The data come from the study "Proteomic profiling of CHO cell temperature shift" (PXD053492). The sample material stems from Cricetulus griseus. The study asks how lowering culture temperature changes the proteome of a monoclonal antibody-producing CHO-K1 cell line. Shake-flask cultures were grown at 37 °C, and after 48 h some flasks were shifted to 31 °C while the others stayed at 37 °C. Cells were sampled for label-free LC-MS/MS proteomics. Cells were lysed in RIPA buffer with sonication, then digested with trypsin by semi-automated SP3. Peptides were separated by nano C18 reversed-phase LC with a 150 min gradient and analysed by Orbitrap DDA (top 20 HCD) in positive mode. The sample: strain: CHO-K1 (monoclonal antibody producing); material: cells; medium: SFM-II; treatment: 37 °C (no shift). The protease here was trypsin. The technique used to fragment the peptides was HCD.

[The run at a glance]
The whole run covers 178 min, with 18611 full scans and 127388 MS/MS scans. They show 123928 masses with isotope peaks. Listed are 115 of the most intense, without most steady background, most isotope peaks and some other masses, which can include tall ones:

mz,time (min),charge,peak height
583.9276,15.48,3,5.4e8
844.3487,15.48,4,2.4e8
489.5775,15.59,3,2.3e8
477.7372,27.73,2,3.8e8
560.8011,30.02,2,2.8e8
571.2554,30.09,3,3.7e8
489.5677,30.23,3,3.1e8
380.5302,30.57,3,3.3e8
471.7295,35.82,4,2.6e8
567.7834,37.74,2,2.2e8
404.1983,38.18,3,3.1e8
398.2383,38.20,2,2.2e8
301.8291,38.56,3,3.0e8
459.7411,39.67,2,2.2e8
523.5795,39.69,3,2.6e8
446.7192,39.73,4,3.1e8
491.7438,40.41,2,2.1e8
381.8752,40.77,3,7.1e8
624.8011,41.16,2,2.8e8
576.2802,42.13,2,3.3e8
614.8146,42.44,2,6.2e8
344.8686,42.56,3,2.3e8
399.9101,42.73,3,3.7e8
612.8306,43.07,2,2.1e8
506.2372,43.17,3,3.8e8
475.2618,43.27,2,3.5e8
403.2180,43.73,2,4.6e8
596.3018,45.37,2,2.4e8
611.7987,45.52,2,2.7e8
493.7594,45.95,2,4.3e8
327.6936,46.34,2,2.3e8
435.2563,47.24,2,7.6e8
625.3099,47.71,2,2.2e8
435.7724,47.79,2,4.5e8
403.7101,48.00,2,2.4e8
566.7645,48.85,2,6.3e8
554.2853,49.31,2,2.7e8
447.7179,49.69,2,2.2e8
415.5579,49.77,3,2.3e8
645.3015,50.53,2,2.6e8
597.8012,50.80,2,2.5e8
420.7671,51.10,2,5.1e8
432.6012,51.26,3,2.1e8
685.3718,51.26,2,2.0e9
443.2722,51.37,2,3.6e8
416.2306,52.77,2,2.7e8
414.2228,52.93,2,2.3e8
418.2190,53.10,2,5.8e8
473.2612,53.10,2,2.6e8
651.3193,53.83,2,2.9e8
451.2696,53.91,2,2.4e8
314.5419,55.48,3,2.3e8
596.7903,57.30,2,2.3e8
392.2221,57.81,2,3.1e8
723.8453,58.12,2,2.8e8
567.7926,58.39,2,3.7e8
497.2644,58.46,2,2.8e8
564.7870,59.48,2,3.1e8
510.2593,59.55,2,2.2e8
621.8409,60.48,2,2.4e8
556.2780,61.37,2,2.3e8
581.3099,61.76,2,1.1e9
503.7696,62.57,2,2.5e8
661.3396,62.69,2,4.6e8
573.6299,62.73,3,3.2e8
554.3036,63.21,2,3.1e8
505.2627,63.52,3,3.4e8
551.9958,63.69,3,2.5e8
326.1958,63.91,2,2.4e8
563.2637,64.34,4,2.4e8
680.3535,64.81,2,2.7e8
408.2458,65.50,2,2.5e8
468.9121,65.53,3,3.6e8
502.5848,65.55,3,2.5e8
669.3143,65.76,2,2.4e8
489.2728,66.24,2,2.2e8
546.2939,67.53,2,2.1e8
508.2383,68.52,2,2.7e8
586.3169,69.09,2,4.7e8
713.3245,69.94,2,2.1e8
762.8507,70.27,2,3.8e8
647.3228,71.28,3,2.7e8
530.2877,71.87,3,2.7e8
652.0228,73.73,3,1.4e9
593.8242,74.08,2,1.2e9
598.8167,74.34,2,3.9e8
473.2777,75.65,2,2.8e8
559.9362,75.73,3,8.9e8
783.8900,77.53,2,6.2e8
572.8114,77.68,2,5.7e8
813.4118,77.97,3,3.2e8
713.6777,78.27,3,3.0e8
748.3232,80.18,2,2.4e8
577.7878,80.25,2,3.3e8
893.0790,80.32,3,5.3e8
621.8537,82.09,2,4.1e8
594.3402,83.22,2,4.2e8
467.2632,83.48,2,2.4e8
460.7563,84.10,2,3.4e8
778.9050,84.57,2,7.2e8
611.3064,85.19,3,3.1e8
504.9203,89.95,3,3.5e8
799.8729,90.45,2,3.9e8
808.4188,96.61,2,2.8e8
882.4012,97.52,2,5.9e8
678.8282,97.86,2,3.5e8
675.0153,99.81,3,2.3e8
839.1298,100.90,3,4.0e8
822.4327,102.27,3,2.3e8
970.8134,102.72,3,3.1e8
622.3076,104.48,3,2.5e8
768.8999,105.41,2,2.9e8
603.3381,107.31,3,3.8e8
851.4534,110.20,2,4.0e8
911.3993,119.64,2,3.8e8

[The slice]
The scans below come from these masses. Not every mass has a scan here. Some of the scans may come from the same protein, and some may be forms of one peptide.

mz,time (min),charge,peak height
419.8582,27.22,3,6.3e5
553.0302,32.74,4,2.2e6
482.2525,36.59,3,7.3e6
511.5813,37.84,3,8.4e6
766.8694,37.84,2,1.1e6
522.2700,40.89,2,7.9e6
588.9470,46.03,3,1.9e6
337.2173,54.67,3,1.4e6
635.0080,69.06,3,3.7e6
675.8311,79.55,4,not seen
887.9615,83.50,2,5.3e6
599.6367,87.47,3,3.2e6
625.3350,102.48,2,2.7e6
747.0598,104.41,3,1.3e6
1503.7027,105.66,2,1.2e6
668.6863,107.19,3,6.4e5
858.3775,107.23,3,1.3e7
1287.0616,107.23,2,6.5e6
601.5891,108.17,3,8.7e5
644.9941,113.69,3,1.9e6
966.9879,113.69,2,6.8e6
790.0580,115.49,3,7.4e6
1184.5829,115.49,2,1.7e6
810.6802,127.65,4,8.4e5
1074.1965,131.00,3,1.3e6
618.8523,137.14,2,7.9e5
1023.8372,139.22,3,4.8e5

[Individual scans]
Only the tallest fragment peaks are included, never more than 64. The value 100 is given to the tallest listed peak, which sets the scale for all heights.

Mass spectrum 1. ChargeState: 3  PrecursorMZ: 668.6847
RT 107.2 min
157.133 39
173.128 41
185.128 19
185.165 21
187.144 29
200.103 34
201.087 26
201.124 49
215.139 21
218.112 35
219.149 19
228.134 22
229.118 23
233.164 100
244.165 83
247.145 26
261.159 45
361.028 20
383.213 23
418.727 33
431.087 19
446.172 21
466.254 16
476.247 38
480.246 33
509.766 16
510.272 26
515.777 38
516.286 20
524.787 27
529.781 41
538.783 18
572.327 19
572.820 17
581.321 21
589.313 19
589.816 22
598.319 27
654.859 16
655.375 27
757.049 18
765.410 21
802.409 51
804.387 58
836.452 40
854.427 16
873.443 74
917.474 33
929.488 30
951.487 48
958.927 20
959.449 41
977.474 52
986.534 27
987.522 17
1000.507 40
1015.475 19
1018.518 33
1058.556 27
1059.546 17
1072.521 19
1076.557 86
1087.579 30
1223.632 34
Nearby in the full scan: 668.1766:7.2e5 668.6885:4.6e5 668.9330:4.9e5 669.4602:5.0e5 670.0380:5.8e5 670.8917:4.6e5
Peptide call: KFLDGNELTLADCNLLPK
Est. probability: 90%
Marked peaks:
| m/z | ion |
|---|---|
| 244.165 | y2 +PK |
| 802.409 | y7 |
| 873.443 | y8 +A |
| 986.534 | y9 +L |
| 1087.579 | y10 +T |
| 804.387 | b7 |
| 917.474 | b8 +L |
| 1018.518 | b9 +T |
| 509.766 | b9++ |
| 929.488 | b17++ |
| 1000.507 | b9-H2O |
| 446.172 | internal DCNL |

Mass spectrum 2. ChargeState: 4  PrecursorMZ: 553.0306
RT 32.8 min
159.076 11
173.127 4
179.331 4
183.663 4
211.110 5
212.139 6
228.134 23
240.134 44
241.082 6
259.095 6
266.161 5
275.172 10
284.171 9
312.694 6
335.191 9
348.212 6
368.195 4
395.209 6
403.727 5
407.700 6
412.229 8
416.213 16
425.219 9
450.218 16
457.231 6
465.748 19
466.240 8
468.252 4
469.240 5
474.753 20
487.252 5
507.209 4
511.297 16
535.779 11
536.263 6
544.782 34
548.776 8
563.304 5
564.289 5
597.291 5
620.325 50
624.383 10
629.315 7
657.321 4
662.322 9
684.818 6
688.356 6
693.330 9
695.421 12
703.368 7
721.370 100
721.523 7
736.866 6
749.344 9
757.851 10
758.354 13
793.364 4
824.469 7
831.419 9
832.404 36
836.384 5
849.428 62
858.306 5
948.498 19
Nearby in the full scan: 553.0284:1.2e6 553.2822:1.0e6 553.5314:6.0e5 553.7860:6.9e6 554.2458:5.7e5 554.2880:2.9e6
Peptide call: LKKEDQQQEEEEALVQHK
Est. probability: 90%
Marked peaks:
| m/z | ion |
|---|---|
| 284.171 | y2 +HK |
| 412.229 | y3 +Q |
| 511.297 | y4 +V |
| 624.383 | y5 +L |
| 312.694 | y5++ |
| 695.421 | y6 +A |
| 348.212 | y6++ |
| 824.469 | y7 +E |
| 564.289 | b9++ |
| 693.330 | b11++ +EE |
| 757.851 | b12++ +E |
| 793.364 | b13++ +A |
| 266.161 | y2-H2O |
| 403.727 | y7-H2O++ |
| 468.252 | y8-H2O++ |
| 597.291 | y10-H2O++ |
| 684.818 | b11-NH3++ |
| 749.344 | b12-NH3++ |
| 548.776 | p-NH3++++ |
| 758.354 | b12++ isotope |
Probable co-eluting peptide: GTVQTGLDTSK/2 at m/z 553.79, with b2 159.076, y3 335.191, y4 450.218, b5 487.252, y5 563.304, y6 620.325, y7 721.370, y8 849.428, y9 948.498

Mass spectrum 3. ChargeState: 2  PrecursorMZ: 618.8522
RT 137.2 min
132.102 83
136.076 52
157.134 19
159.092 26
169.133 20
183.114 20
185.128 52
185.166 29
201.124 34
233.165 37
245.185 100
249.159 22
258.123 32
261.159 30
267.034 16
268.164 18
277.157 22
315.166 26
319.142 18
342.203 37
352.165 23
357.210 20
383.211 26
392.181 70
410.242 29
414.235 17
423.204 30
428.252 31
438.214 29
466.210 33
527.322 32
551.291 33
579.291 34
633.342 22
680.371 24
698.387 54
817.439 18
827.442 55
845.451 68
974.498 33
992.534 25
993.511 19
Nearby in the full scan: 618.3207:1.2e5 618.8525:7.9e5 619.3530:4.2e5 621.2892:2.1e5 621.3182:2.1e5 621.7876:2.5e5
Peptide call: LAATAVGGGFFLL
Est. probability: 99%
Marked peaks:
| m/z | ion |
|---|---|
| 132.102 | y1 +L |
| 245.185 | y2 +L |
| 185.128 | b2 +LA |
| 357.210 | b4 +AT |
| 428.252 | b5 +A |
| 527.322 | b6 +V |
| 698.387 | b9 +GGG |
| 845.451 | b10 +F |
| 992.534 | b11 +F |
| 410.242 | b5-H2O |
| 680.371 | b9-H2O |
| 827.442 | b10-H2O |
| 974.498 | b11-H2O |
| 157.134 | a2 |
| 233.165 | internal FL-CO |
| 261.159 | internal FL |
| 315.166 | internal AATA |
| 319.142 | internal GGGF |
| 352.165 | internal GFF |

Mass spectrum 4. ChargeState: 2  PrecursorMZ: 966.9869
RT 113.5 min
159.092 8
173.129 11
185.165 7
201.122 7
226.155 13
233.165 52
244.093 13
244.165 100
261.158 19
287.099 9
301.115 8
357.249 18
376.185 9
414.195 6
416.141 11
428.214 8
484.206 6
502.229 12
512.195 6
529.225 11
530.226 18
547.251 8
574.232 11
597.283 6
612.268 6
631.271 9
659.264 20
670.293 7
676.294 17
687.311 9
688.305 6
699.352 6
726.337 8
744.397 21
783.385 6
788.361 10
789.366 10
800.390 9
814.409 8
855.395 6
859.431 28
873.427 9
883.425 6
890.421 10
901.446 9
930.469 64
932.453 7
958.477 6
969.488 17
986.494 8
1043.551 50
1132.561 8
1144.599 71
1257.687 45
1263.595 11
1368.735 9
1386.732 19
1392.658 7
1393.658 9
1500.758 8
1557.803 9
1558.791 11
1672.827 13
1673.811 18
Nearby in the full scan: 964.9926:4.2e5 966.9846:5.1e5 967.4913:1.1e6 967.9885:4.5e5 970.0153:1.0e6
Peptide call: FLDGNELTLADC(+57.02)NLLPK
Est. probability: 99%
Marked peaks:
| m/z | ion |
|---|---|
| 244.165 | y2 +PK |
| 357.249 | y3 +L |
| 744.397 | y6 +C(+57.02)NL |
| 859.431 | y7 +D |
| 930.469 | y8 +A |
| 1043.551 | y9 +L |
| 1144.599 | y10 +T |
| 1257.687 | y11 +L |
| 1386.732 | y12 +E |
| 1500.758 | y13 +N |
| 1557.803 | y14 +G |
| 1672.827 | y15 +D |
| 261.158 | b2 +FL |
| 376.185 | b3 +D |
| 547.251 | b5 +GN |
| 676.294 | b6 +E |
| 789.366 | b7 +L |
| 890.421 | b8 +T |
| 226.155 | y2-H2O |
| 1368.735 | y12-H2O |
| 530.226 | b5-NH3 |
| 659.264 | b6-NH3 |
| 986.494 | b9-NH3 |
| 233.165 | a2 |
| 958.477 | p-NH3++ |
| 244.093 | internal NE |
| 287.099 | internal DGN |
| 301.115 | internal GNE |
| 414.195 | internal GNEL |
| 416.141 | internal DGNE |

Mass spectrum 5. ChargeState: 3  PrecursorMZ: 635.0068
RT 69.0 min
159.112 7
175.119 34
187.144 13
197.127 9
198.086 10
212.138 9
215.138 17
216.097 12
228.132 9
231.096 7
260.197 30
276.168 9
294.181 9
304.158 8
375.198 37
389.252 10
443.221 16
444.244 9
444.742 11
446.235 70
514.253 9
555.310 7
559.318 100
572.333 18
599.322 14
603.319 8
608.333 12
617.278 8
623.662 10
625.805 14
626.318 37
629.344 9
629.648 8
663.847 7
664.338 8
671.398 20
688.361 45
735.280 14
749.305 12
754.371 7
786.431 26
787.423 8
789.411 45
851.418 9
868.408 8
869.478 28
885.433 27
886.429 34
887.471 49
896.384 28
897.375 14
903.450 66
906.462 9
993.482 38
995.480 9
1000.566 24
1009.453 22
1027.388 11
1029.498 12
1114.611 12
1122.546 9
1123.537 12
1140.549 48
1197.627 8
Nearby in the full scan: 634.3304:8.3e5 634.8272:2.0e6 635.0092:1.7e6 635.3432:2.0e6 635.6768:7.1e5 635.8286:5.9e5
Peptide call: KTTLQVDTLNTELAAER
Est. probability: 99%
Marked peaks:
| m/z | ion |
|---|---|
| 175.119 | y1 +R |
| 304.158 | y2 +E |
| 375.198 | y3 +A |
| 446.235 | y4 +A |
| 559.318 | y5 +L |
| 688.361 | y6 +E |
| 789.411 | y7 +T |
| 903.450 | y8 +N |
| 572.333 | b5 |
| 671.398 | b6 +V |
| 786.431 | b7 +D |
| 887.471 | b8 +T |
| 444.244 | b8++ |
| 1000.566 | b9 +L |
| 1114.611 | b10 +N |
| 608.333 | b11++ +T |
| 885.433 | y8-H2O |
| 886.429 | y8-NH3 |
| 443.221 | y8-H2O++ |
| 212.138 | b2-H2O |
| 555.310 | b5-NH3 |
| 869.478 | b8-H2O |
| 1197.627 | b11-H2O |
| 599.322 | b11-H2O++ |
| 663.847 | b12-H2O++ |
| 664.338 | b12-NH3++ |
| 187.144 | internal TL-CO |
| 197.127 | internal TL-H2O |
| 198.086 | internal NT-H2O |
| 215.138 | internal TL |
| 216.097 | internal NT |
| 228.132 | internal QV |
| 231.096 | internal TE |
Probable co-eluting peptide: KFDDENFILK/2 at m/z 634.83, with y2 260.197, b2 276.168, b6 749.305, y8 993.482, b9 1122.546, y9 1140.549

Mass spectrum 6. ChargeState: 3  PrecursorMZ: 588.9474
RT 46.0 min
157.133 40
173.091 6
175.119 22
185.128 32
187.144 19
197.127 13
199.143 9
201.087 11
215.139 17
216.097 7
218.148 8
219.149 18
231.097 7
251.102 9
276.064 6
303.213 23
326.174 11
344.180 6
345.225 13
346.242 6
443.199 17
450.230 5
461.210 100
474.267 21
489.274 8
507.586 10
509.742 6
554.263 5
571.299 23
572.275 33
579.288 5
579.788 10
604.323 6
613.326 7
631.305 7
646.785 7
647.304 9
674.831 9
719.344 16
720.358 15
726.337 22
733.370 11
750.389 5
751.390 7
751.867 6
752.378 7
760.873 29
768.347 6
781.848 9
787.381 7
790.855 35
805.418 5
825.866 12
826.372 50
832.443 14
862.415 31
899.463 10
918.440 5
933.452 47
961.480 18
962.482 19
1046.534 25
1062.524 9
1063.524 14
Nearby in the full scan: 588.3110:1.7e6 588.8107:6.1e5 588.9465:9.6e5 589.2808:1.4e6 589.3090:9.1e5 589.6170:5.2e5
Peptide call: IAECSSQLAEEEEKAK
Est. probability: 99%
Marked peaks:
| m/z | ion |
|---|---|
| 218.148 | y2 +AK |
| 346.242 | y3 +K |
| 604.323 | y5 +EE |
| 733.370 | y6 +E |
| 862.415 | y7 +E |
| 933.452 | y8 +A |
| 1046.534 | y9 +L |
| 631.305 | y11++ +SQ |
| 674.831 | y12++ +S |
| 726.337 | y13++ +C |
| 790.855 | y14++ +E |
| 826.372 | y15++ +A |
| 185.128 | b2 +IA |
| 579.288 | y10-NH3++ |
| 781.848 | y14-H2O++ |
| 157.133 | a2 |

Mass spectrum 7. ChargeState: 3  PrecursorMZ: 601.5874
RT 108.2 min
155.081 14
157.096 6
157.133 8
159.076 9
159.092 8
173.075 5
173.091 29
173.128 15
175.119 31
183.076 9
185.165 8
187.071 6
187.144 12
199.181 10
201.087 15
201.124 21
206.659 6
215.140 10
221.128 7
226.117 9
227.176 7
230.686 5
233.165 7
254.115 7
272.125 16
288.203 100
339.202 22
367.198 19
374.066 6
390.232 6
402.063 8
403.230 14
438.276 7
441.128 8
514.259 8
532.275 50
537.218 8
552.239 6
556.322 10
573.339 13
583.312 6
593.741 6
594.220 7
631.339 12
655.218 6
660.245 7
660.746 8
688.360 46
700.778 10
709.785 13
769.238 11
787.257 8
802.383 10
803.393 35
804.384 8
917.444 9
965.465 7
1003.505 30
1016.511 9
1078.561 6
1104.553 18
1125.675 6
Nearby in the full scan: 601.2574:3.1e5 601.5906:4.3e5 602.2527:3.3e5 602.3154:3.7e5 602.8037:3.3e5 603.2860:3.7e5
Peptide call: no confident match

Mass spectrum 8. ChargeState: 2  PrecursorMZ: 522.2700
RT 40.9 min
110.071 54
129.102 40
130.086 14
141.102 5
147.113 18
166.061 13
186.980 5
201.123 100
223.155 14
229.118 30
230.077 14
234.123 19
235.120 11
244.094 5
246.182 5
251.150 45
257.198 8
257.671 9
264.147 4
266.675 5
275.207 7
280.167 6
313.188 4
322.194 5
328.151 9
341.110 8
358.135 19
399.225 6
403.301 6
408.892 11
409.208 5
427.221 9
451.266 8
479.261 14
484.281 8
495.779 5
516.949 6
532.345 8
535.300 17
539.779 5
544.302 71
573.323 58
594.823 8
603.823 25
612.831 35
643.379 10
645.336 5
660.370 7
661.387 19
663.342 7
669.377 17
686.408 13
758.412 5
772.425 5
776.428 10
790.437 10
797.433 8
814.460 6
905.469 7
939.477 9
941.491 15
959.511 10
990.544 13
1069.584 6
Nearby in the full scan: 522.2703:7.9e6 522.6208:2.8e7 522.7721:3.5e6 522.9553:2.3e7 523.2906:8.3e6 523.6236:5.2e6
Peptide call: NDQIPTEVK
Est. probability: 99%
Marked peaks:
| m/z | ion |
|---|---|
| 147.113 | y1 +K |
| 246.182 | y2 +V |
| 573.323 | y5 +PTE |
| 686.408 | y6 +I |
| 814.460 | y7 +Q |
| 230.077 | b2 +ND |
| 358.135 | b3 +Q |
| 129.102 | y1-H2O |
| 130.086 | y1-NH3 |
| 669.377 | y6-NH3 |
| 797.433 | y7-NH3 |
| 399.225 | y7-NH3++ |
| 341.110 | b3-NH3 |
Probable co-eluting peptide: DLLHPSLEEEKKK/3 at m/z 522.62, with b2 229.118, y2 275.207, y3 403.301, b4 479.261, y4 532.345, y5 661.387, b6 663.342, b7 776.428, b8 905.469, y8 990.544

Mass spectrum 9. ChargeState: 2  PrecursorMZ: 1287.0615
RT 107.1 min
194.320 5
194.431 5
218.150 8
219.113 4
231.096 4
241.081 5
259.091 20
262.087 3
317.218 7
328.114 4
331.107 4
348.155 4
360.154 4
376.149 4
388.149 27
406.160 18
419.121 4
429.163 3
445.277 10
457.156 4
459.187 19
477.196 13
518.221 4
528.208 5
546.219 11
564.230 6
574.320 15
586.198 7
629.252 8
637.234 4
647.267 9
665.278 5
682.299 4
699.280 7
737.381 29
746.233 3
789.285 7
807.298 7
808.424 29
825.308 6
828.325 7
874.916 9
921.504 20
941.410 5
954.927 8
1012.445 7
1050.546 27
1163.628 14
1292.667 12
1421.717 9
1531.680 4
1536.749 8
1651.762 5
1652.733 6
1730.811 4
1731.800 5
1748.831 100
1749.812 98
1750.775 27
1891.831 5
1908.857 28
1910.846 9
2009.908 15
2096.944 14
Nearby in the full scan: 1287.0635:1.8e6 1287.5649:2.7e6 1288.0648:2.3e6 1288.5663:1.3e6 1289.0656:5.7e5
Peptide call: EEFASTC(+57.02)PDDEEIELAYEQVAK
Est. probability: 99%
Marked peaks:
| m/z | ion |
|---|---|
| 218.150 | y2 +AK |
| 317.218 | y3 +V |
| 445.277 | y4 +Q |
| 574.320 | y5 +E |
| 737.381 | y6 +Y |
| 808.424 | y7 +A |
| 921.504 | y8 +L |
| 1050.546 | y9 +E |
| 1163.628 | y10 +I |
| 1292.667 | y11 +E |
| 1421.717 | y12 +E |
| 1536.749 | y13 +D |
| 1651.762 | y14 +D |
| 1748.831 | y15 +P |
| 874.916 | y15++ |
| 1908.857 | y16 +C(+57.02) |
| 954.927 | y16++ |
| 2009.908 | y17 +T |
| 2096.944 | y18 +S |
| 259.091 | b2 +EE |
| 406.160 | b3 +F |
| 477.196 | b4 +A |
| 564.230 | b5 +S |
| 665.278 | b6 +T |
| 825.308 | b7 +C(+57.02) |
| 1730.811 | y15-H2O |
| 1731.800 | y15-NH3 |
| 1891.831 | y16-NH3 |
| 241.081 | b2-H2O |
| 388.149 | b3-H2O |
| 459.187 | b4-H2O |
| 546.219 | b5-H2O |
| 647.267 | b6-H2O |
| 807.298 | b7-H2O |
| 231.096 | a2 |
| 219.113 | internal FA |
| 262.087 | internal TC(+57.02) |
| 328.114 | internal PDD |
| 348.155 | internal EFA |
| 457.156 | internal PDDE |
| 586.198 | internal PDDEE |
| 699.280 | internal PDDEEI |

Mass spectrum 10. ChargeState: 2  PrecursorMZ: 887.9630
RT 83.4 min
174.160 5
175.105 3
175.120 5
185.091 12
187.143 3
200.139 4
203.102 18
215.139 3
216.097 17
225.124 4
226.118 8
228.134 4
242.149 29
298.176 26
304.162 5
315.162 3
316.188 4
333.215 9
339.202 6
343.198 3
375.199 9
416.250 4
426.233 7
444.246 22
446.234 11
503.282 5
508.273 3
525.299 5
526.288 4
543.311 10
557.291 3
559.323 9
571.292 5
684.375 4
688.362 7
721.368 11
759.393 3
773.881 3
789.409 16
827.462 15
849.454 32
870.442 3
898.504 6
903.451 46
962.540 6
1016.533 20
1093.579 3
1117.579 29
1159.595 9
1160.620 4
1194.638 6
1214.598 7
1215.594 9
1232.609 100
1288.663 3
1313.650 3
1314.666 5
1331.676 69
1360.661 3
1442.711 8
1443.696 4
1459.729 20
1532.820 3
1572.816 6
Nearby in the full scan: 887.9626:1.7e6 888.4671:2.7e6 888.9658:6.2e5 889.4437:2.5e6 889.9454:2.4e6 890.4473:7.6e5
Compared with scan 5, this peptide measures about 128.09 Da lighter. Recurring here: scan 5's y1, y2, y3, y4, y5, y6, y7 and y8. Moved by the same mass: that scan's b5 to 444.246 (b4 here), b6 to 543.311 (b5 here), b8 to 759.393 (b7 here).
Peptide call: TTLQVDTLNTELAAER
Est. probability: 99%
Marked peaks:
| m/z | ion |
|---|---|
| 175.120 | y1 +R |
| 304.162 | y2 +E |
| 375.199 | y3 +A |
| 446.234 | y4 +A |
| 559.323 | y5 +L |
| 688.362 | y6 +E |
| 789.409 | y7 +T |
| 903.451 | y8 +N |
| 1016.533 | y9 +L |
| 1117.579 | y10 +T |
| 1232.609 | y11 +D |
| 1331.676 | y12 +V |
| 1459.729 | y13 +Q |
| 1572.816 | y14 +L |
| 203.102 | b2 +TT |
| 316.188 | b3 +L |
| 444.246 | b4 +Q |
| 543.311 | b5 +V |
| 759.393 | b7 +DT |
| 1214.598 | y11-H2O |
| 1215.594 | y11-NH3 |
| 1313.650 | y12-H2O |
| 1314.666 | y12-NH3 |
| 1442.711 | y13-NH3 |
| 721.368 | y13-H2O++ |
| 185.091 | b2-H2O |
| 298.176 | b3-H2O |
| 426.233 | b4-H2O |
| 525.299 | b5-H2O |
| 526.288 | b5-NH3 |
| 175.105 | a2 |
| 416.250 | a4 |
| 187.143 | internal TL-CO |
| 200.139 | internal QV-CO |
| 215.139 | internal TL |
| 216.097 | internal NT |
| 228.134 | internal QV |
| 242.149 | internal LQ |
| 343.198 | internal TLQ |

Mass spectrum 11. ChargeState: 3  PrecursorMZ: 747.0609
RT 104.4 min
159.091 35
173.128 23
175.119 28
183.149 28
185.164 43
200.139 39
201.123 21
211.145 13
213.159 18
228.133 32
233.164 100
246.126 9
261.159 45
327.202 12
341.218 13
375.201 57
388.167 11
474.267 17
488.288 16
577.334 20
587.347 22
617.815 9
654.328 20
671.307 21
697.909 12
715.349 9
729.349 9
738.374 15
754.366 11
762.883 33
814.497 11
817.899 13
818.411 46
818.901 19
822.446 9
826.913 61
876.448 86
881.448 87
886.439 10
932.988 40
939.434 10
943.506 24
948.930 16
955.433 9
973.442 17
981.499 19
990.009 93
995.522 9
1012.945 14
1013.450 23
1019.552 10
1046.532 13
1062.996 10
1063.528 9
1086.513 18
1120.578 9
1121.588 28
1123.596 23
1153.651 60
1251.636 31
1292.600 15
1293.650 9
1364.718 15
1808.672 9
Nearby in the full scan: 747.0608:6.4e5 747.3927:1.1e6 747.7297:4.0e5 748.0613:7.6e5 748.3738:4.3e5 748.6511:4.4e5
Peptide call: SKGDQPLC(+57.02)SIPIENILAVER
Est. probability: 90%
Marked peaks:
| m/z | ion |
|---|---|
| 175.119 | y1 +R |
| 474.267 | y4 +AVE |
| 587.347 | y5 +L |
| 943.506 | y8 +ENI |
| 1153.651 | y10 +PI |
| 577.334 | y10++ |
| 973.442 | b9 |
| 1086.513 | b10 +I |
| 826.913 | b15++ |
| 955.433 | b9-H2O |
| 817.899 | b15-H2O++ |
| 818.411 | b15-NH3++ |
| 341.218 | internal NIL |

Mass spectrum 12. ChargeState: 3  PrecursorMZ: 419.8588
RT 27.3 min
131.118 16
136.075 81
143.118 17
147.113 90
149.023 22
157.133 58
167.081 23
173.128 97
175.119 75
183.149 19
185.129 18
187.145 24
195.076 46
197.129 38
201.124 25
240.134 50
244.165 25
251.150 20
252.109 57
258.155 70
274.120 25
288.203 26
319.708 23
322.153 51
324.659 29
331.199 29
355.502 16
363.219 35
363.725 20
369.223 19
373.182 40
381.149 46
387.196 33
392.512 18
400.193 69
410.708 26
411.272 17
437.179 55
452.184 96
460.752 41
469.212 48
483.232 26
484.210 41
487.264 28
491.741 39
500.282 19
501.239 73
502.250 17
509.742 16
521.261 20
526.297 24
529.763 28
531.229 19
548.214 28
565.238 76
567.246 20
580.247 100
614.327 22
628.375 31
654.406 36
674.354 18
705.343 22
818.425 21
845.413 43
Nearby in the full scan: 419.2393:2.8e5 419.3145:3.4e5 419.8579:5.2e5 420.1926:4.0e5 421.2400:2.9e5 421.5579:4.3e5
Peptide call: NHEAQIQDM(+15.99)R
Est. probability: 99%
Marked peaks:
| m/z | ion |
|---|---|
| 175.119 | y1 +R |
| 322.153 | y2 +M(+15.99) |
| 437.179 | y3 +D |
| 565.238 | y4 +Q |
| 252.109 | b2 +NH |
| 381.149 | b3 +E |
| 452.184 | b4 +A |
| 580.247 | b5 +Q |
| 258.155 | y2-CH4SO |
| 373.182 | y3-CH4SO |
| 501.239 | y4-CH4SO |
| 548.214 | y4-NH3 |
| 274.120 | y4-H2O++ |
| 614.327 | y5-CH4SO |

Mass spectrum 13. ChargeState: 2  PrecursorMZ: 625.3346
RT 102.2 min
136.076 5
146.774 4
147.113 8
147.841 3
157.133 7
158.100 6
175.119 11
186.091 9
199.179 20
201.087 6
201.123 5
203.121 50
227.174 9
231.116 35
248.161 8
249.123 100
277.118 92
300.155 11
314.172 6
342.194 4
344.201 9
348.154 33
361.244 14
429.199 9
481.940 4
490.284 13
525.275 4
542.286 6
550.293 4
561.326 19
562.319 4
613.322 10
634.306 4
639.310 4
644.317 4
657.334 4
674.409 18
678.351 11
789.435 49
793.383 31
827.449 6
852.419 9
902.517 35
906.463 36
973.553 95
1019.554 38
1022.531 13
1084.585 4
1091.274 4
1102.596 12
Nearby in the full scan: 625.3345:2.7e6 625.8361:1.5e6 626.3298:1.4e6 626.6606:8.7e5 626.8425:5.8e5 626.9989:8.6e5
Peptide call: FEALDLAELTK
Est. probability: 99%
Marked peaks:
| m/z | ion |
|---|---|
| 147.113 | y1 +K |
| 248.161 | y2 +T |
| 361.244 | y3 +L |
| 490.284 | y4 +E |
| 561.326 | y5 +A |
| 674.409 | y6 +L |
| 789.435 | y7 +D |
| 902.517 | y8 +L |
| 973.553 | y9 +A |
| 1102.596 | y10 +E |
| 277.118 | b2 +FE |
| 348.154 | b3 +A |
| 1084.585 | y10-H2O |
| 249.123 | a2 |
| 201.087 | internal EA |
| 300.155 | internal ALD |
| 314.172 | internal EAL |
| 429.199 | internal EALD |

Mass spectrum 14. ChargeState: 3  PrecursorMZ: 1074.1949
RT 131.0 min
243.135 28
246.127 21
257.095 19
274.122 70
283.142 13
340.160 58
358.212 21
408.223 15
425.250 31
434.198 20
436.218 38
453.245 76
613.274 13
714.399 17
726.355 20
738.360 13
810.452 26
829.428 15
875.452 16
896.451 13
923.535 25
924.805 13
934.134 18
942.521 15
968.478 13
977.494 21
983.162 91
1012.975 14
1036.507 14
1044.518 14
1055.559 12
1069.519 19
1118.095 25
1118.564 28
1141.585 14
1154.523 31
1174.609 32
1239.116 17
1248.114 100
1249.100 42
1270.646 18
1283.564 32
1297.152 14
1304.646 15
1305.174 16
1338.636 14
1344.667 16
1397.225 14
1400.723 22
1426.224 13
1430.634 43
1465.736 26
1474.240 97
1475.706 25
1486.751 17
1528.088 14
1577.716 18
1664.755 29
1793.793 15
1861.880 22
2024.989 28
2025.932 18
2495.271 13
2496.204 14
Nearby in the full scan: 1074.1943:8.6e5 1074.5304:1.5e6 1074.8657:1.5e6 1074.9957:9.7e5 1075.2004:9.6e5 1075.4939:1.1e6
Peptide call: LC(+57.02)PGGQLPFLLYGTEVHTDTNKIEEFLE
Est. probability: 90%
Marked peaks:
| m/z | ion |
|---|---|
| 1338.636 | y11 |
| 1475.706 | y12 +H |
| 738.360 | y12++ |
| 1861.880 | y16 |
| 1012.975 | y17++ +Y |
| 1069.519 | y18++ +L |
| 2495.271 | y21 +PFL |
| 1248.114 | y21++ |
| 1304.646 | y22++ +L |
| 1397.225 | y24++ +GQ |
| 1474.240 | y26++ +PG |
| 983.162 | y26+++ |
| 1036.507 | y27+++ +C(+57.02) |
| 274.122 | b2 +LC(+57.02) |
| 613.274 | b6 |
| 726.355 | b7 +L |
| 243.135 | y2-H2O |
| 1239.116 | y21-H2O++ |
| 1465.736 | y26-NH3++ |
| 246.127 | a2 |
| 340.160 | internal PGGQ |
| 358.212 | internal LPF |
| 453.245 | internal PGGQL |

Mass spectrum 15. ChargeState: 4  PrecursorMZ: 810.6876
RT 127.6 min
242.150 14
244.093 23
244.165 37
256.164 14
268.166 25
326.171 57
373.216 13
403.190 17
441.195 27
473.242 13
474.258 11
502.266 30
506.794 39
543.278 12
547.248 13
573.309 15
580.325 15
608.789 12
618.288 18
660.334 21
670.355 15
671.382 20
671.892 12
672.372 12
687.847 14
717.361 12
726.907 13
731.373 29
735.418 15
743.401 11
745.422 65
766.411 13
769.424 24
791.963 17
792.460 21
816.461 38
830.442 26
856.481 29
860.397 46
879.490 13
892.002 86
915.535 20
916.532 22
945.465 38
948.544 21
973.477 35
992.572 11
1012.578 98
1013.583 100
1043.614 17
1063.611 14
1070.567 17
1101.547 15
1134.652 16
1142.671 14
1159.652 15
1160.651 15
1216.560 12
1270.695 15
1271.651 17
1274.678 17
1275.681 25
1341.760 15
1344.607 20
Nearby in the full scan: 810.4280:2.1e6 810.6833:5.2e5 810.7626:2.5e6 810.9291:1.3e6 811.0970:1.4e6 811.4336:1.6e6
Peptide call: KLDGETTDLQDQIAELQAQVDELKVQLAK
Est. probability: 90%
Marked peaks:
| m/z | ion |
|---|---|
| 1043.614 | y9 |
| 1142.671 | y10 +V |
| 1341.760 | y12 +AQ |
| 671.382 | y12++ |
| 735.418 | y13++ +Q |
| 791.963 | y14++ +L |
| 856.481 | y15++ +E |
| 892.002 | y16++ +A |
| 948.544 | y17++ +I |
| 1012.578 | y18++ +Q |
| 543.278 | b5 |
| 860.397 | b8 +TTD |
| 973.477 | b9 +L |
| 1101.547 | b10 +Q |
| 1216.560 | b11 +D |
| 608.789 | b11++ |
| 1344.607 | b12 +Q |
| 726.907 | y13-NH3++ |
| 792.460 | y14++ isotope |

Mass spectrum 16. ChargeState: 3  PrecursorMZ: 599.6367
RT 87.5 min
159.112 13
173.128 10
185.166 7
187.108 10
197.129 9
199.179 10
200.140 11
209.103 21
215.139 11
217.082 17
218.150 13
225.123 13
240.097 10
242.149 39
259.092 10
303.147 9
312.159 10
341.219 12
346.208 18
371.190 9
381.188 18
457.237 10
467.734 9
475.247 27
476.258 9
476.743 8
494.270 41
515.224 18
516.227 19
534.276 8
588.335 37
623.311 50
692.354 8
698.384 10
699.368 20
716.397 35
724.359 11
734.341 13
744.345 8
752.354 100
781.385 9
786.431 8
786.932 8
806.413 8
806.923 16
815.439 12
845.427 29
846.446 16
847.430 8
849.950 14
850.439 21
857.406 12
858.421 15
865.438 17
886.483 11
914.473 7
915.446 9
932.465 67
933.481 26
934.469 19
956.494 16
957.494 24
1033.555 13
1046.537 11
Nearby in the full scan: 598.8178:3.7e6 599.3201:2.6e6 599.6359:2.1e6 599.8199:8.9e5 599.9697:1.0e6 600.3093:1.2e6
Peptide call: HATALEELSEQLEQAK
Est. probability: 99%
Marked peaks:
| m/z | ion |
|---|---|
| 218.150 | y2 +AK |
| 346.208 | y3 +Q |
| 475.247 | y4 +E |
| 588.335 | y5 +L |
| 716.397 | y6 +Q |
| 845.427 | y7 +E |
| 932.465 | y8 +S |
| 209.103 | b2 +HA |
| 381.188 | b4 +TA |
| 494.270 | b5 +L |
| 623.311 | b6 +E |
| 312.159 | b6++ |
| 752.354 | b7 +E |
| 865.438 | b8 +L |
| 476.743 | b9++ +S |
| 200.140 | y2-H2O |
| 457.237 | y4-H2O |
| 698.384 | y6-H2O |
| 699.368 | y6-NH3 |
| 915.446 | y8-NH3 |
| 476.258 | b5-H2O |
| 734.341 | b7-H2O |
| 847.430 | b8-H2O |
| 934.469 | b9-H2O |
| 467.734 | b9-H2O++ |
| 781.385 | b14-H2O++ |
| 724.359 | a7 |
| 217.082 | internal SE |
| 242.149 | internal QL |
| 259.092 | internal EE |
| 371.190 | internal EQL |

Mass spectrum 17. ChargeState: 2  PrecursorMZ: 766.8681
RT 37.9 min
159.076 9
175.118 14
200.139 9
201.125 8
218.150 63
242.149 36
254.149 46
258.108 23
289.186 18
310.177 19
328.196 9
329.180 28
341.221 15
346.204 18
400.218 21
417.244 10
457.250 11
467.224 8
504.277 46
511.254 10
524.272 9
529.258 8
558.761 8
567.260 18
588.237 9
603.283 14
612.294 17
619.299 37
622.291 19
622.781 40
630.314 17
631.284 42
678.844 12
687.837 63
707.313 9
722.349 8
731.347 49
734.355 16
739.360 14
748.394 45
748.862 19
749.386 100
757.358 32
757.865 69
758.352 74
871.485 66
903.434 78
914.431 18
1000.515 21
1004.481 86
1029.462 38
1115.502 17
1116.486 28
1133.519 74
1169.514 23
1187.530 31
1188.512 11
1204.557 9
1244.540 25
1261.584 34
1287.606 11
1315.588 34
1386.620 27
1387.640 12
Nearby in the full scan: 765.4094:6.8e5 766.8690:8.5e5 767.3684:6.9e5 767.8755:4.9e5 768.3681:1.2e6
Peptide call: ASLQETHFDSAQAK
Est. probability: 99%
Marked peaks:
| m/z | ion |
|---|---|
| 218.150 | y2 +AK |
| 346.204 | y3 +Q |
| 417.244 | y4 +A |
| 504.277 | y5 +S |
| 619.299 | y6 +D |
| 903.434 | y8 +HF |
| 1004.481 | y9 +T |
| 1133.519 | y10 +E |
| 567.260 | y10++ |
| 1261.584 | y11 +Q |
| 631.284 | y11++ |
| 687.837 | y12++ +L |
| 731.347 | y13++ +S |
| 159.076 | b2 +AS |
| 400.218 | b4 +LQ |
| 529.258 | b5 +E |
| 630.314 | b6 +T |
| 914.431 | b8 +HF |
| 1029.462 | b9 +D |
| 1116.486 | b10 +S |
| 558.761 | b10++ |
| 1187.530 | b11 +A |
| 1315.588 | b12 +Q |
| 1386.620 | b13 +A |
| 200.139 | y2-H2O |
| 201.125 | y2-NH3 |
| 328.196 | y3-H2O |
| 329.180 | y3-NH3 |
| 1115.502 | y10-H2O |
| 1244.540 | y11-NH3 |
| 622.291 | y11-H2O++ |
| 622.781 | y11-NH3++ |
| 678.844 | y12-H2O++ |
| 722.349 | y13-H2O++ |
| 254.149 | b3-H2O |
| 511.254 | b5-H2O |
| 612.294 | b6-H2O |
| 1169.514 | b11-H2O |
| 757.865 | p-H2O++ |
| 758.352 | p-NH3++ |
| 242.149 | internal LQ |
| 258.108 | internal QE |

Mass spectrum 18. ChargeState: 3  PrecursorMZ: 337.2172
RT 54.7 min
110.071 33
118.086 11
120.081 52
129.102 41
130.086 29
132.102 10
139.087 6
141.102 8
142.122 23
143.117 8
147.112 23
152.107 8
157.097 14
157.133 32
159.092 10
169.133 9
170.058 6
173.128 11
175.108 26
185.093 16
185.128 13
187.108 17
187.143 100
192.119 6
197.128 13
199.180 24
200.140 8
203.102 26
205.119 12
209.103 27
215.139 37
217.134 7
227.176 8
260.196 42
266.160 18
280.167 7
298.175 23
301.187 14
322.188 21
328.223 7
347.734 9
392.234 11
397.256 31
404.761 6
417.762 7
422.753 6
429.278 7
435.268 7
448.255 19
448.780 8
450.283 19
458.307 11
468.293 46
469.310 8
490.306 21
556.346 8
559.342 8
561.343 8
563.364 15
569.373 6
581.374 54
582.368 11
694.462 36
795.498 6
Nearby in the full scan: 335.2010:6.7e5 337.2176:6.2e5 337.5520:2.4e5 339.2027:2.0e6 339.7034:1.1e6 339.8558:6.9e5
Peptide call: LTTLLAHKL
Est. probability: 99%
Marked peaks:
| m/z | ion |
|---|---|
| 132.102 | y1 +L |
| 260.196 | y2 +K |
| 397.256 | y3 +H |
| 468.293 | y4 +A |
| 581.374 | y5 +L |
| 694.462 | y6 +L |
| 347.734 | y6++ |
| 795.498 | y7 +T |
| 448.780 | y8++ +T |
| 215.139 | b2 +LT |
| 450.283 | y4-H2O |
| 197.128 | b2-H2O |
| 298.175 | b3-H2O |
| 187.143 | a2 |
| 322.188 | internal LAH |
| 328.223 | internal TLL |
| 435.268 | internal LLAH |
| 110.071 | Imm-H |

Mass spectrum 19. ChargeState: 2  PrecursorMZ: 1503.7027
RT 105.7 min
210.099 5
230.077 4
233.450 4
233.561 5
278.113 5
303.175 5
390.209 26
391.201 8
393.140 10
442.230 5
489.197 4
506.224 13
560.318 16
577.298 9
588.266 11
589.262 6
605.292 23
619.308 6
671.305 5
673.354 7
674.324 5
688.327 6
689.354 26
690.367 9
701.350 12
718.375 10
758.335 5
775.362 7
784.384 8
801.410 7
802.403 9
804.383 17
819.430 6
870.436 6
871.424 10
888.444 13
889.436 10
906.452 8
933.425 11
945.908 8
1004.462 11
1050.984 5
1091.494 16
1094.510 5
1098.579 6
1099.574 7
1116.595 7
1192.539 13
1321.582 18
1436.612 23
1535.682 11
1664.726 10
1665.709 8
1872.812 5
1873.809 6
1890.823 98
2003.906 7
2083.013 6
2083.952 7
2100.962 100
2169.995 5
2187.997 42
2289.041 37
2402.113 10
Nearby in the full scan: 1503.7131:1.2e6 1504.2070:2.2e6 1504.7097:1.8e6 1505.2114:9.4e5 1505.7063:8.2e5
Peptide call: VLDNYLTSPLPEEVDETSAEDEGISQR
Est. probability: 99%
Marked peaks:
| m/z | ion |
|---|---|
| 303.175 | y2 +QR |
| 390.209 | y3 +S |
| 560.318 | y5 +GI |
| 689.354 | y6 +E |
| 804.383 | y7 +D |
| 933.425 | y8 +E |
| 1004.462 | y9 +A |
| 1091.494 | y10 +S |
| 1192.539 | y11 +T |
| 1321.582 | y12 +E |
| 1436.612 | y13 +D |
| 1535.682 | y14 +V |
| 1664.726 | y15 +E |
| 1890.823 | y17 +PE |
| 945.908 | y17++ |
| 2003.906 | y18 +L |
| 2100.962 | y19 +P |
| 1050.984 | y19++ |
| 2187.997 | y20 +S |
| 1094.510 | y20++ |
| 2289.041 | y21 +T |
| 2402.113 | y22 +L |
| 442.230 | b4 |
| 605.292 | b5 +Y |
| 718.375 | b6 +L |
| 819.430 | b7 +T |
| 906.452 | b8 +S |
| 1116.595 | b10 +PL |
| 1872.812 | y17-H2O |
| 1873.809 | y17-NH3 |
| 2083.952 | y19-NH3 |
| 2169.995 | y20-H2O |
| 588.266 | b5-NH3 |
| 701.350 | b6-NH3 |
| 801.410 | b7-H2O |
| 802.403 | b7-NH3 |
| 888.444 | b8-H2O |
| 889.436 | b8-NH3 |
| 1098.579 | b10-H2O |
| 1099.574 | b10-NH3 |
| 577.298 | a5 |
| 230.077 | internal DN |
| 278.113 | internal NY |
| 393.140 | internal DNY |
| 506.224 | internal LDNY |

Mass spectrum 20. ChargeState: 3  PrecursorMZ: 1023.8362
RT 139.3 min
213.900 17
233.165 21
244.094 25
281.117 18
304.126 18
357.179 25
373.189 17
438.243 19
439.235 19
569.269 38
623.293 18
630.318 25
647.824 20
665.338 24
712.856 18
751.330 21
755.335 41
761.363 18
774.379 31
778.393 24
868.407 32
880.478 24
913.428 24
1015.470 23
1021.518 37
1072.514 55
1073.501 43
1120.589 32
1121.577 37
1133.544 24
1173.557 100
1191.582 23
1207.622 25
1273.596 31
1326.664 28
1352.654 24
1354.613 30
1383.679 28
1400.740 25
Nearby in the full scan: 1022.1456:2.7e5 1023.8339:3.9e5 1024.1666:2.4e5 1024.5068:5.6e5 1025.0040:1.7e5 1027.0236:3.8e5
Peptide call: LVEWHQLDVSSFLDQVTGFLGEHGQLD
Est. probability: 90%
Marked peaks:
| m/z | ion |
|---|---|
| 569.269 | y5 |
| 755.335 | y7 +GE |
| 868.407 | y8 +L |
| 1015.470 | y9 +F |
| 1072.514 | y10 +G |
| 1173.557 | y11 +T |
| 665.338 | b5 |
| 1021.518 | b8 +QLD |
| 1120.589 | b9 +V |
| 1207.622 | b10 +S |
| 647.824 | b11++ +S |
| 357.179 | y3-H2O |
| 1383.679 | y13-NH3 |
| 1073.501 | y20-H2O++ |
| 712.856 | b12-NH3++ |
| 244.094 | internal DQ |

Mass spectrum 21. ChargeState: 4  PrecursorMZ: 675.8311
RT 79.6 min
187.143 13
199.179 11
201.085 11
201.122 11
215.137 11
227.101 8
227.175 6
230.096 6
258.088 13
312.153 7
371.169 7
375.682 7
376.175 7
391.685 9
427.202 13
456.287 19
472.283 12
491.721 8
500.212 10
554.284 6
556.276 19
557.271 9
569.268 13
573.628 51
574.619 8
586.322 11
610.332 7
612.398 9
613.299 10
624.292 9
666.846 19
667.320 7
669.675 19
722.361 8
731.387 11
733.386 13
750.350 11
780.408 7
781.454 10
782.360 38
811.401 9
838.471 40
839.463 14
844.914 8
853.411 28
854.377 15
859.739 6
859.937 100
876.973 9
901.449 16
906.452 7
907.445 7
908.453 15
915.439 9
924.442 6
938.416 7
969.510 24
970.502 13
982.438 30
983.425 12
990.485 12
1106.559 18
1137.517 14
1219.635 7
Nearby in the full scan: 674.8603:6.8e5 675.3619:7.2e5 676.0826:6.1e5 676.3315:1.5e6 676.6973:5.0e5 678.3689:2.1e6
Peptide call: KPEGSGPEAEPC(+57.02)LELHMGPVEPLAR
Est. probability: 99%
Marked peaks:
| m/z | ion |
|---|---|
| 456.287 | y4 |
| 781.454 | y7 +PVE |
| 838.471 | y8 +G |
| 969.510 | y9 +M |
| 1106.559 | y10 +H |
| 1219.635 | y11 +L |
| 610.332 | y11++ |
| 731.387 | y13++ +LE |
| 811.401 | y14++ +C(+57.02) |
| 859.937 | y15++ +P |
| 573.628 | y15+++ |
| 924.442 | y16++ +E |
| 556.276 | b6 |
| 782.360 | b8 +PE |
| 391.685 | b8++ |
| 853.411 | b9 +A |
| 427.202 | b9++ |
| 982.438 | b10 +E |
| 491.721 | b10++ |
| 915.439 | y16-H2O++ |
| 201.085 | internal EA |
| 227.101 | internal PE |
| 230.096 | internal PC(+57.02)-CO |
| 258.088 | internal PC(+57.02) |
| 371.169 | internal PC(+57.02)L |
| 500.212 | internal EPC(+57.02)L |
| 613.299 | internal PC(+57.02)LEL |
| 750.350 | internal PC(+57.02)LELH |

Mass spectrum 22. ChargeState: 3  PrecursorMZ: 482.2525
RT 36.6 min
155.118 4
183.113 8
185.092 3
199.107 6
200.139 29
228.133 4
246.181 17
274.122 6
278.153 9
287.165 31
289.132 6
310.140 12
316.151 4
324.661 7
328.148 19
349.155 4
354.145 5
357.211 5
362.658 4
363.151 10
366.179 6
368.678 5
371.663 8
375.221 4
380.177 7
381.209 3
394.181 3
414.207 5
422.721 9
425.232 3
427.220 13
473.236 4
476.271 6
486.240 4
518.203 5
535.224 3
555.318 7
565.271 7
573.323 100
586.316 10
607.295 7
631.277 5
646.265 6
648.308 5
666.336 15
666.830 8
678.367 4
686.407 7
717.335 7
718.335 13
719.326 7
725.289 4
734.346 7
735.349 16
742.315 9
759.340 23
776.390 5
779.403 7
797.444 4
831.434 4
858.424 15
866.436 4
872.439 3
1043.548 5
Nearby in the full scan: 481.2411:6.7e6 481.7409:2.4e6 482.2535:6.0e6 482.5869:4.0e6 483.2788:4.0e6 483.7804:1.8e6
Relative to scan 8, the neutral mass is about 401.21 Da heavier. The peaks in common include scan 8's y2, y5 and y6. Moved by the same mass: that scan's b2 to 631.277 (b5 here), b3 to 759.340 (b6 here).
Peptide call: IC(+57.02)KNDQIPTEVK
Est. probability: 99%
Marked peaks:
| m/z | ion |
|---|---|
| 246.181 | y2 +VK |
| 375.221 | y3 +E |
| 476.271 | y4 +T |
| 573.323 | y5 +P |
| 287.165 | y5++ |
| 686.407 | y6 +I |
| 1043.548 | y9 +NDQ |
| 586.316 | y10++ +K |
| 666.336 | y11++ +C(+57.02) |
| 274.122 | b2 +IC(+57.02) |
| 631.277 | b5 +KND |
| 316.151 | b5++ |
| 759.340 | b6 +Q |
| 380.177 | b6++ |
| 872.439 | b7 +I |
| 357.211 | y3-H2O |
| 555.318 | y5-H2O |
| 797.444 | y7-NH3 |
| 742.315 | b6-NH3 |
| 371.663 | b6-NH3++ |
| 199.107 | internal PT |
| 289.132 | internal C(+57.02)K |
| 310.140 | internal PTE-H2O |
| 328.148 | internal PTE |
| 427.220 | internal PTEV |
| 518.203 | internal C(+57.02)KND |

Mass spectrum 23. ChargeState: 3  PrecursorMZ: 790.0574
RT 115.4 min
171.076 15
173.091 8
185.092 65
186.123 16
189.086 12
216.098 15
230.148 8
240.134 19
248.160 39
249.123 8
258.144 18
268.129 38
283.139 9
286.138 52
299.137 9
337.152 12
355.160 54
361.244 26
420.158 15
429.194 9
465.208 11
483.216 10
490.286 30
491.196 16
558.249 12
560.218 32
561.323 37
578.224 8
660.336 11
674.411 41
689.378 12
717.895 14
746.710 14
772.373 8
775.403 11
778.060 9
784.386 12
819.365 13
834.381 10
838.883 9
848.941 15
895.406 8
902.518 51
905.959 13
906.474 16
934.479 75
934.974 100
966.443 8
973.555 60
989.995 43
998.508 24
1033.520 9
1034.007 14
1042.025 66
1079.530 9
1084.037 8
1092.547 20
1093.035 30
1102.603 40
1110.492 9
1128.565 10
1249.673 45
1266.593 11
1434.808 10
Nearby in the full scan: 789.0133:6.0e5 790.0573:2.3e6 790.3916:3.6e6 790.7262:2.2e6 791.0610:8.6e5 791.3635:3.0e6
Relative to scan 13, this peptide measures about 1118.50 Da heavier. The peaks in common include scan 13's y2, y3, y4, y5, y6, y8, y9 and y10.
Peptide call: (+42.01)-AATSQGNFDGKFEALDLAELTK
Est. probability: 99%
Marked peaks:
| m/z | ion |
|---|---|
| 248.160 | y2 +TK |
| 361.244 | y3 +L |
| 490.286 | y4 +E |
| 561.323 | y5 +A |
| 674.411 | y6 +L |
| 902.518 | y8 +LD |
| 973.555 | y9 +A |
| 1102.603 | y10 +E |
| 1249.673 | y11 +F |
| 689.378 | y12++ +K |
| 1434.808 | y13 +G |
| 717.895 | y13++ |
| 775.403 | y14++ +D |
| 848.941 | y15++ +F |
| 905.959 | y16++ +N |
| 934.479 | y17++ +G |
| 998.508 | y18++ +Q |
| 1042.025 | y19++ +S |
| 1092.547 | y20++ +T |
| 185.092 | b2 +(+42.01)-AA |
| 286.138 | b3 +T |
| 558.249 | b6 +SQG |
| 819.365 | b8 +NF |
| 1266.593 | b12 |
| 230.148 | y2-H2O |
| 989.995 | y18-NH3++ |
| 1033.520 | y19-NH3++ |
| 1084.037 | y20-NH3++ |
| 268.129 | b3-H2O |
| 355.160 | b4-H2O |
| 483.216 | b5-H2O |
| 838.883 | b16-H2O++ |
| 895.406 | b17-H2O++ |
| 258.144 | a3 |
| 784.386 | p-NH3+++ |
| 171.076 | internal TS-H2O |
| 173.091 | internal AT |
| 186.123 | internal GK |
| 189.086 | internal TS |
| 216.098 | internal SQ |
| 429.194 | internal EALD |
| 934.974 | y17++ isotope |

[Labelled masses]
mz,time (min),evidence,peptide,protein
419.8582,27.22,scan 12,NHEAQIQDM(+15.99)R,Myh10
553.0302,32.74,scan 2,LKKEDQQQEEEEALVQHK,Wdr91
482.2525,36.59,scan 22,IC(+57.02)KNDQIPTEVK,Fundc2
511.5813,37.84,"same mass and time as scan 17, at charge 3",ASLQETHFDSAQAK,Ubxn7
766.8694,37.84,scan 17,ASLQETHFDSAQAK,Ubxn7
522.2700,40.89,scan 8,NDQIPTEVK,Fundc2
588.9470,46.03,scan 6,IAECSSQLAEEEEKAK,Myh10
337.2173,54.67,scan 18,LTTLLAHKL,Wdr91
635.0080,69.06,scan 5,KTTLQVDTLNTELAAER,Myh10
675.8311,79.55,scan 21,KPEGSGPEAEPC(+57.02)LELHMGPVEPLAR,Wdr91
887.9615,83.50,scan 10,TTLQVDTLNTELAAER,Myh10
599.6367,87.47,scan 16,HATALEELSEQLEQAK,Myh10
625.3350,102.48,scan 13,FEALDLAELTK,Fundc2
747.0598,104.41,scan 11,SKGDQPLC(+57.02)SIPIENILAVER,Rasa3
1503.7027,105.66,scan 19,VLDNYLTSPLPEEVDETSAEDEGISQR,Clic1
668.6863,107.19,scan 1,KFLDGNELTLADCNLLPK,Clic1
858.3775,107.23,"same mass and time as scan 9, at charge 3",EEFASTC(+57.02)PDDEEIELAYEQVAK,Clic1
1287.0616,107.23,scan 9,EEFASTC(+57.02)PDDEEIELAYEQVAK,Clic1
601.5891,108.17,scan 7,unlabelled,-
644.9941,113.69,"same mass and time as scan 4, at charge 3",FLDGNELTLADC(+57.02)NLLPK,Clic1
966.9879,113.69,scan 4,FLDGNELTLADC(+57.02)NLLPK,Clic1
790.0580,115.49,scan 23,(+42.01)-AATSQGNFDGKFEALDLAELTK,Fundc2
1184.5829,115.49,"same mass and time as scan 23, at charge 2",(+42.01)-AATSQGNFDGKFEALDLAELTK,Fundc2
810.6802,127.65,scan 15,KLDGETTDLQDQIAELQAQVDELKVQLAK,Myh10
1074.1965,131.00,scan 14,LC(+57.02)PGGQLPFLLYGTEVHTDTNKIEEFLE,Clic1
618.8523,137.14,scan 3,LAATAVGGGFFLL,Fundc2
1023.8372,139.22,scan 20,LVEWHQLDVSSFLDQVTGFLGEHGQLD,Ubxn7

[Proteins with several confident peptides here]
- Scans 1, 4, 9, 14 and 19: 5 peptides of Chloride intracellular channel protein (Clic1, A0A9J7HCK9). These scans cover residues 58-85, 150-194 and 228-249 of its 252 residues.
- Scans 2, 18 and 21: 3 peptides of WD repeat-containing protein 91 (Wdr91, A0A8C2MVL0). These scans cover residues 209-226, 355-379 and 737-745 of its 745 residues.
- Scans 3, 8, 13, 22 and 23: 5 peptides of FUN14 domain-containing protein 2 (Fundc2, G3HV88). These scans cover residues 2-23, 69-81 and 110-121 of its 151 residues.
- Scans 5, 6, 10, 12, 15 and 16: 6 peptides of Myosin-10 (Myh10, A0A8C2MKB2). These scans cover residues 1034-1049, 1085-1113, 1215-1224, 1227-1242 and 1787-1803 of its 2002 residues.
- Scans 17 and 20: 2 peptides of UBX domain-containing protein 7 (Ubxn7, A0A8C2MX41). These scans cover residues 239-265 and 296-309 of its 489 residues.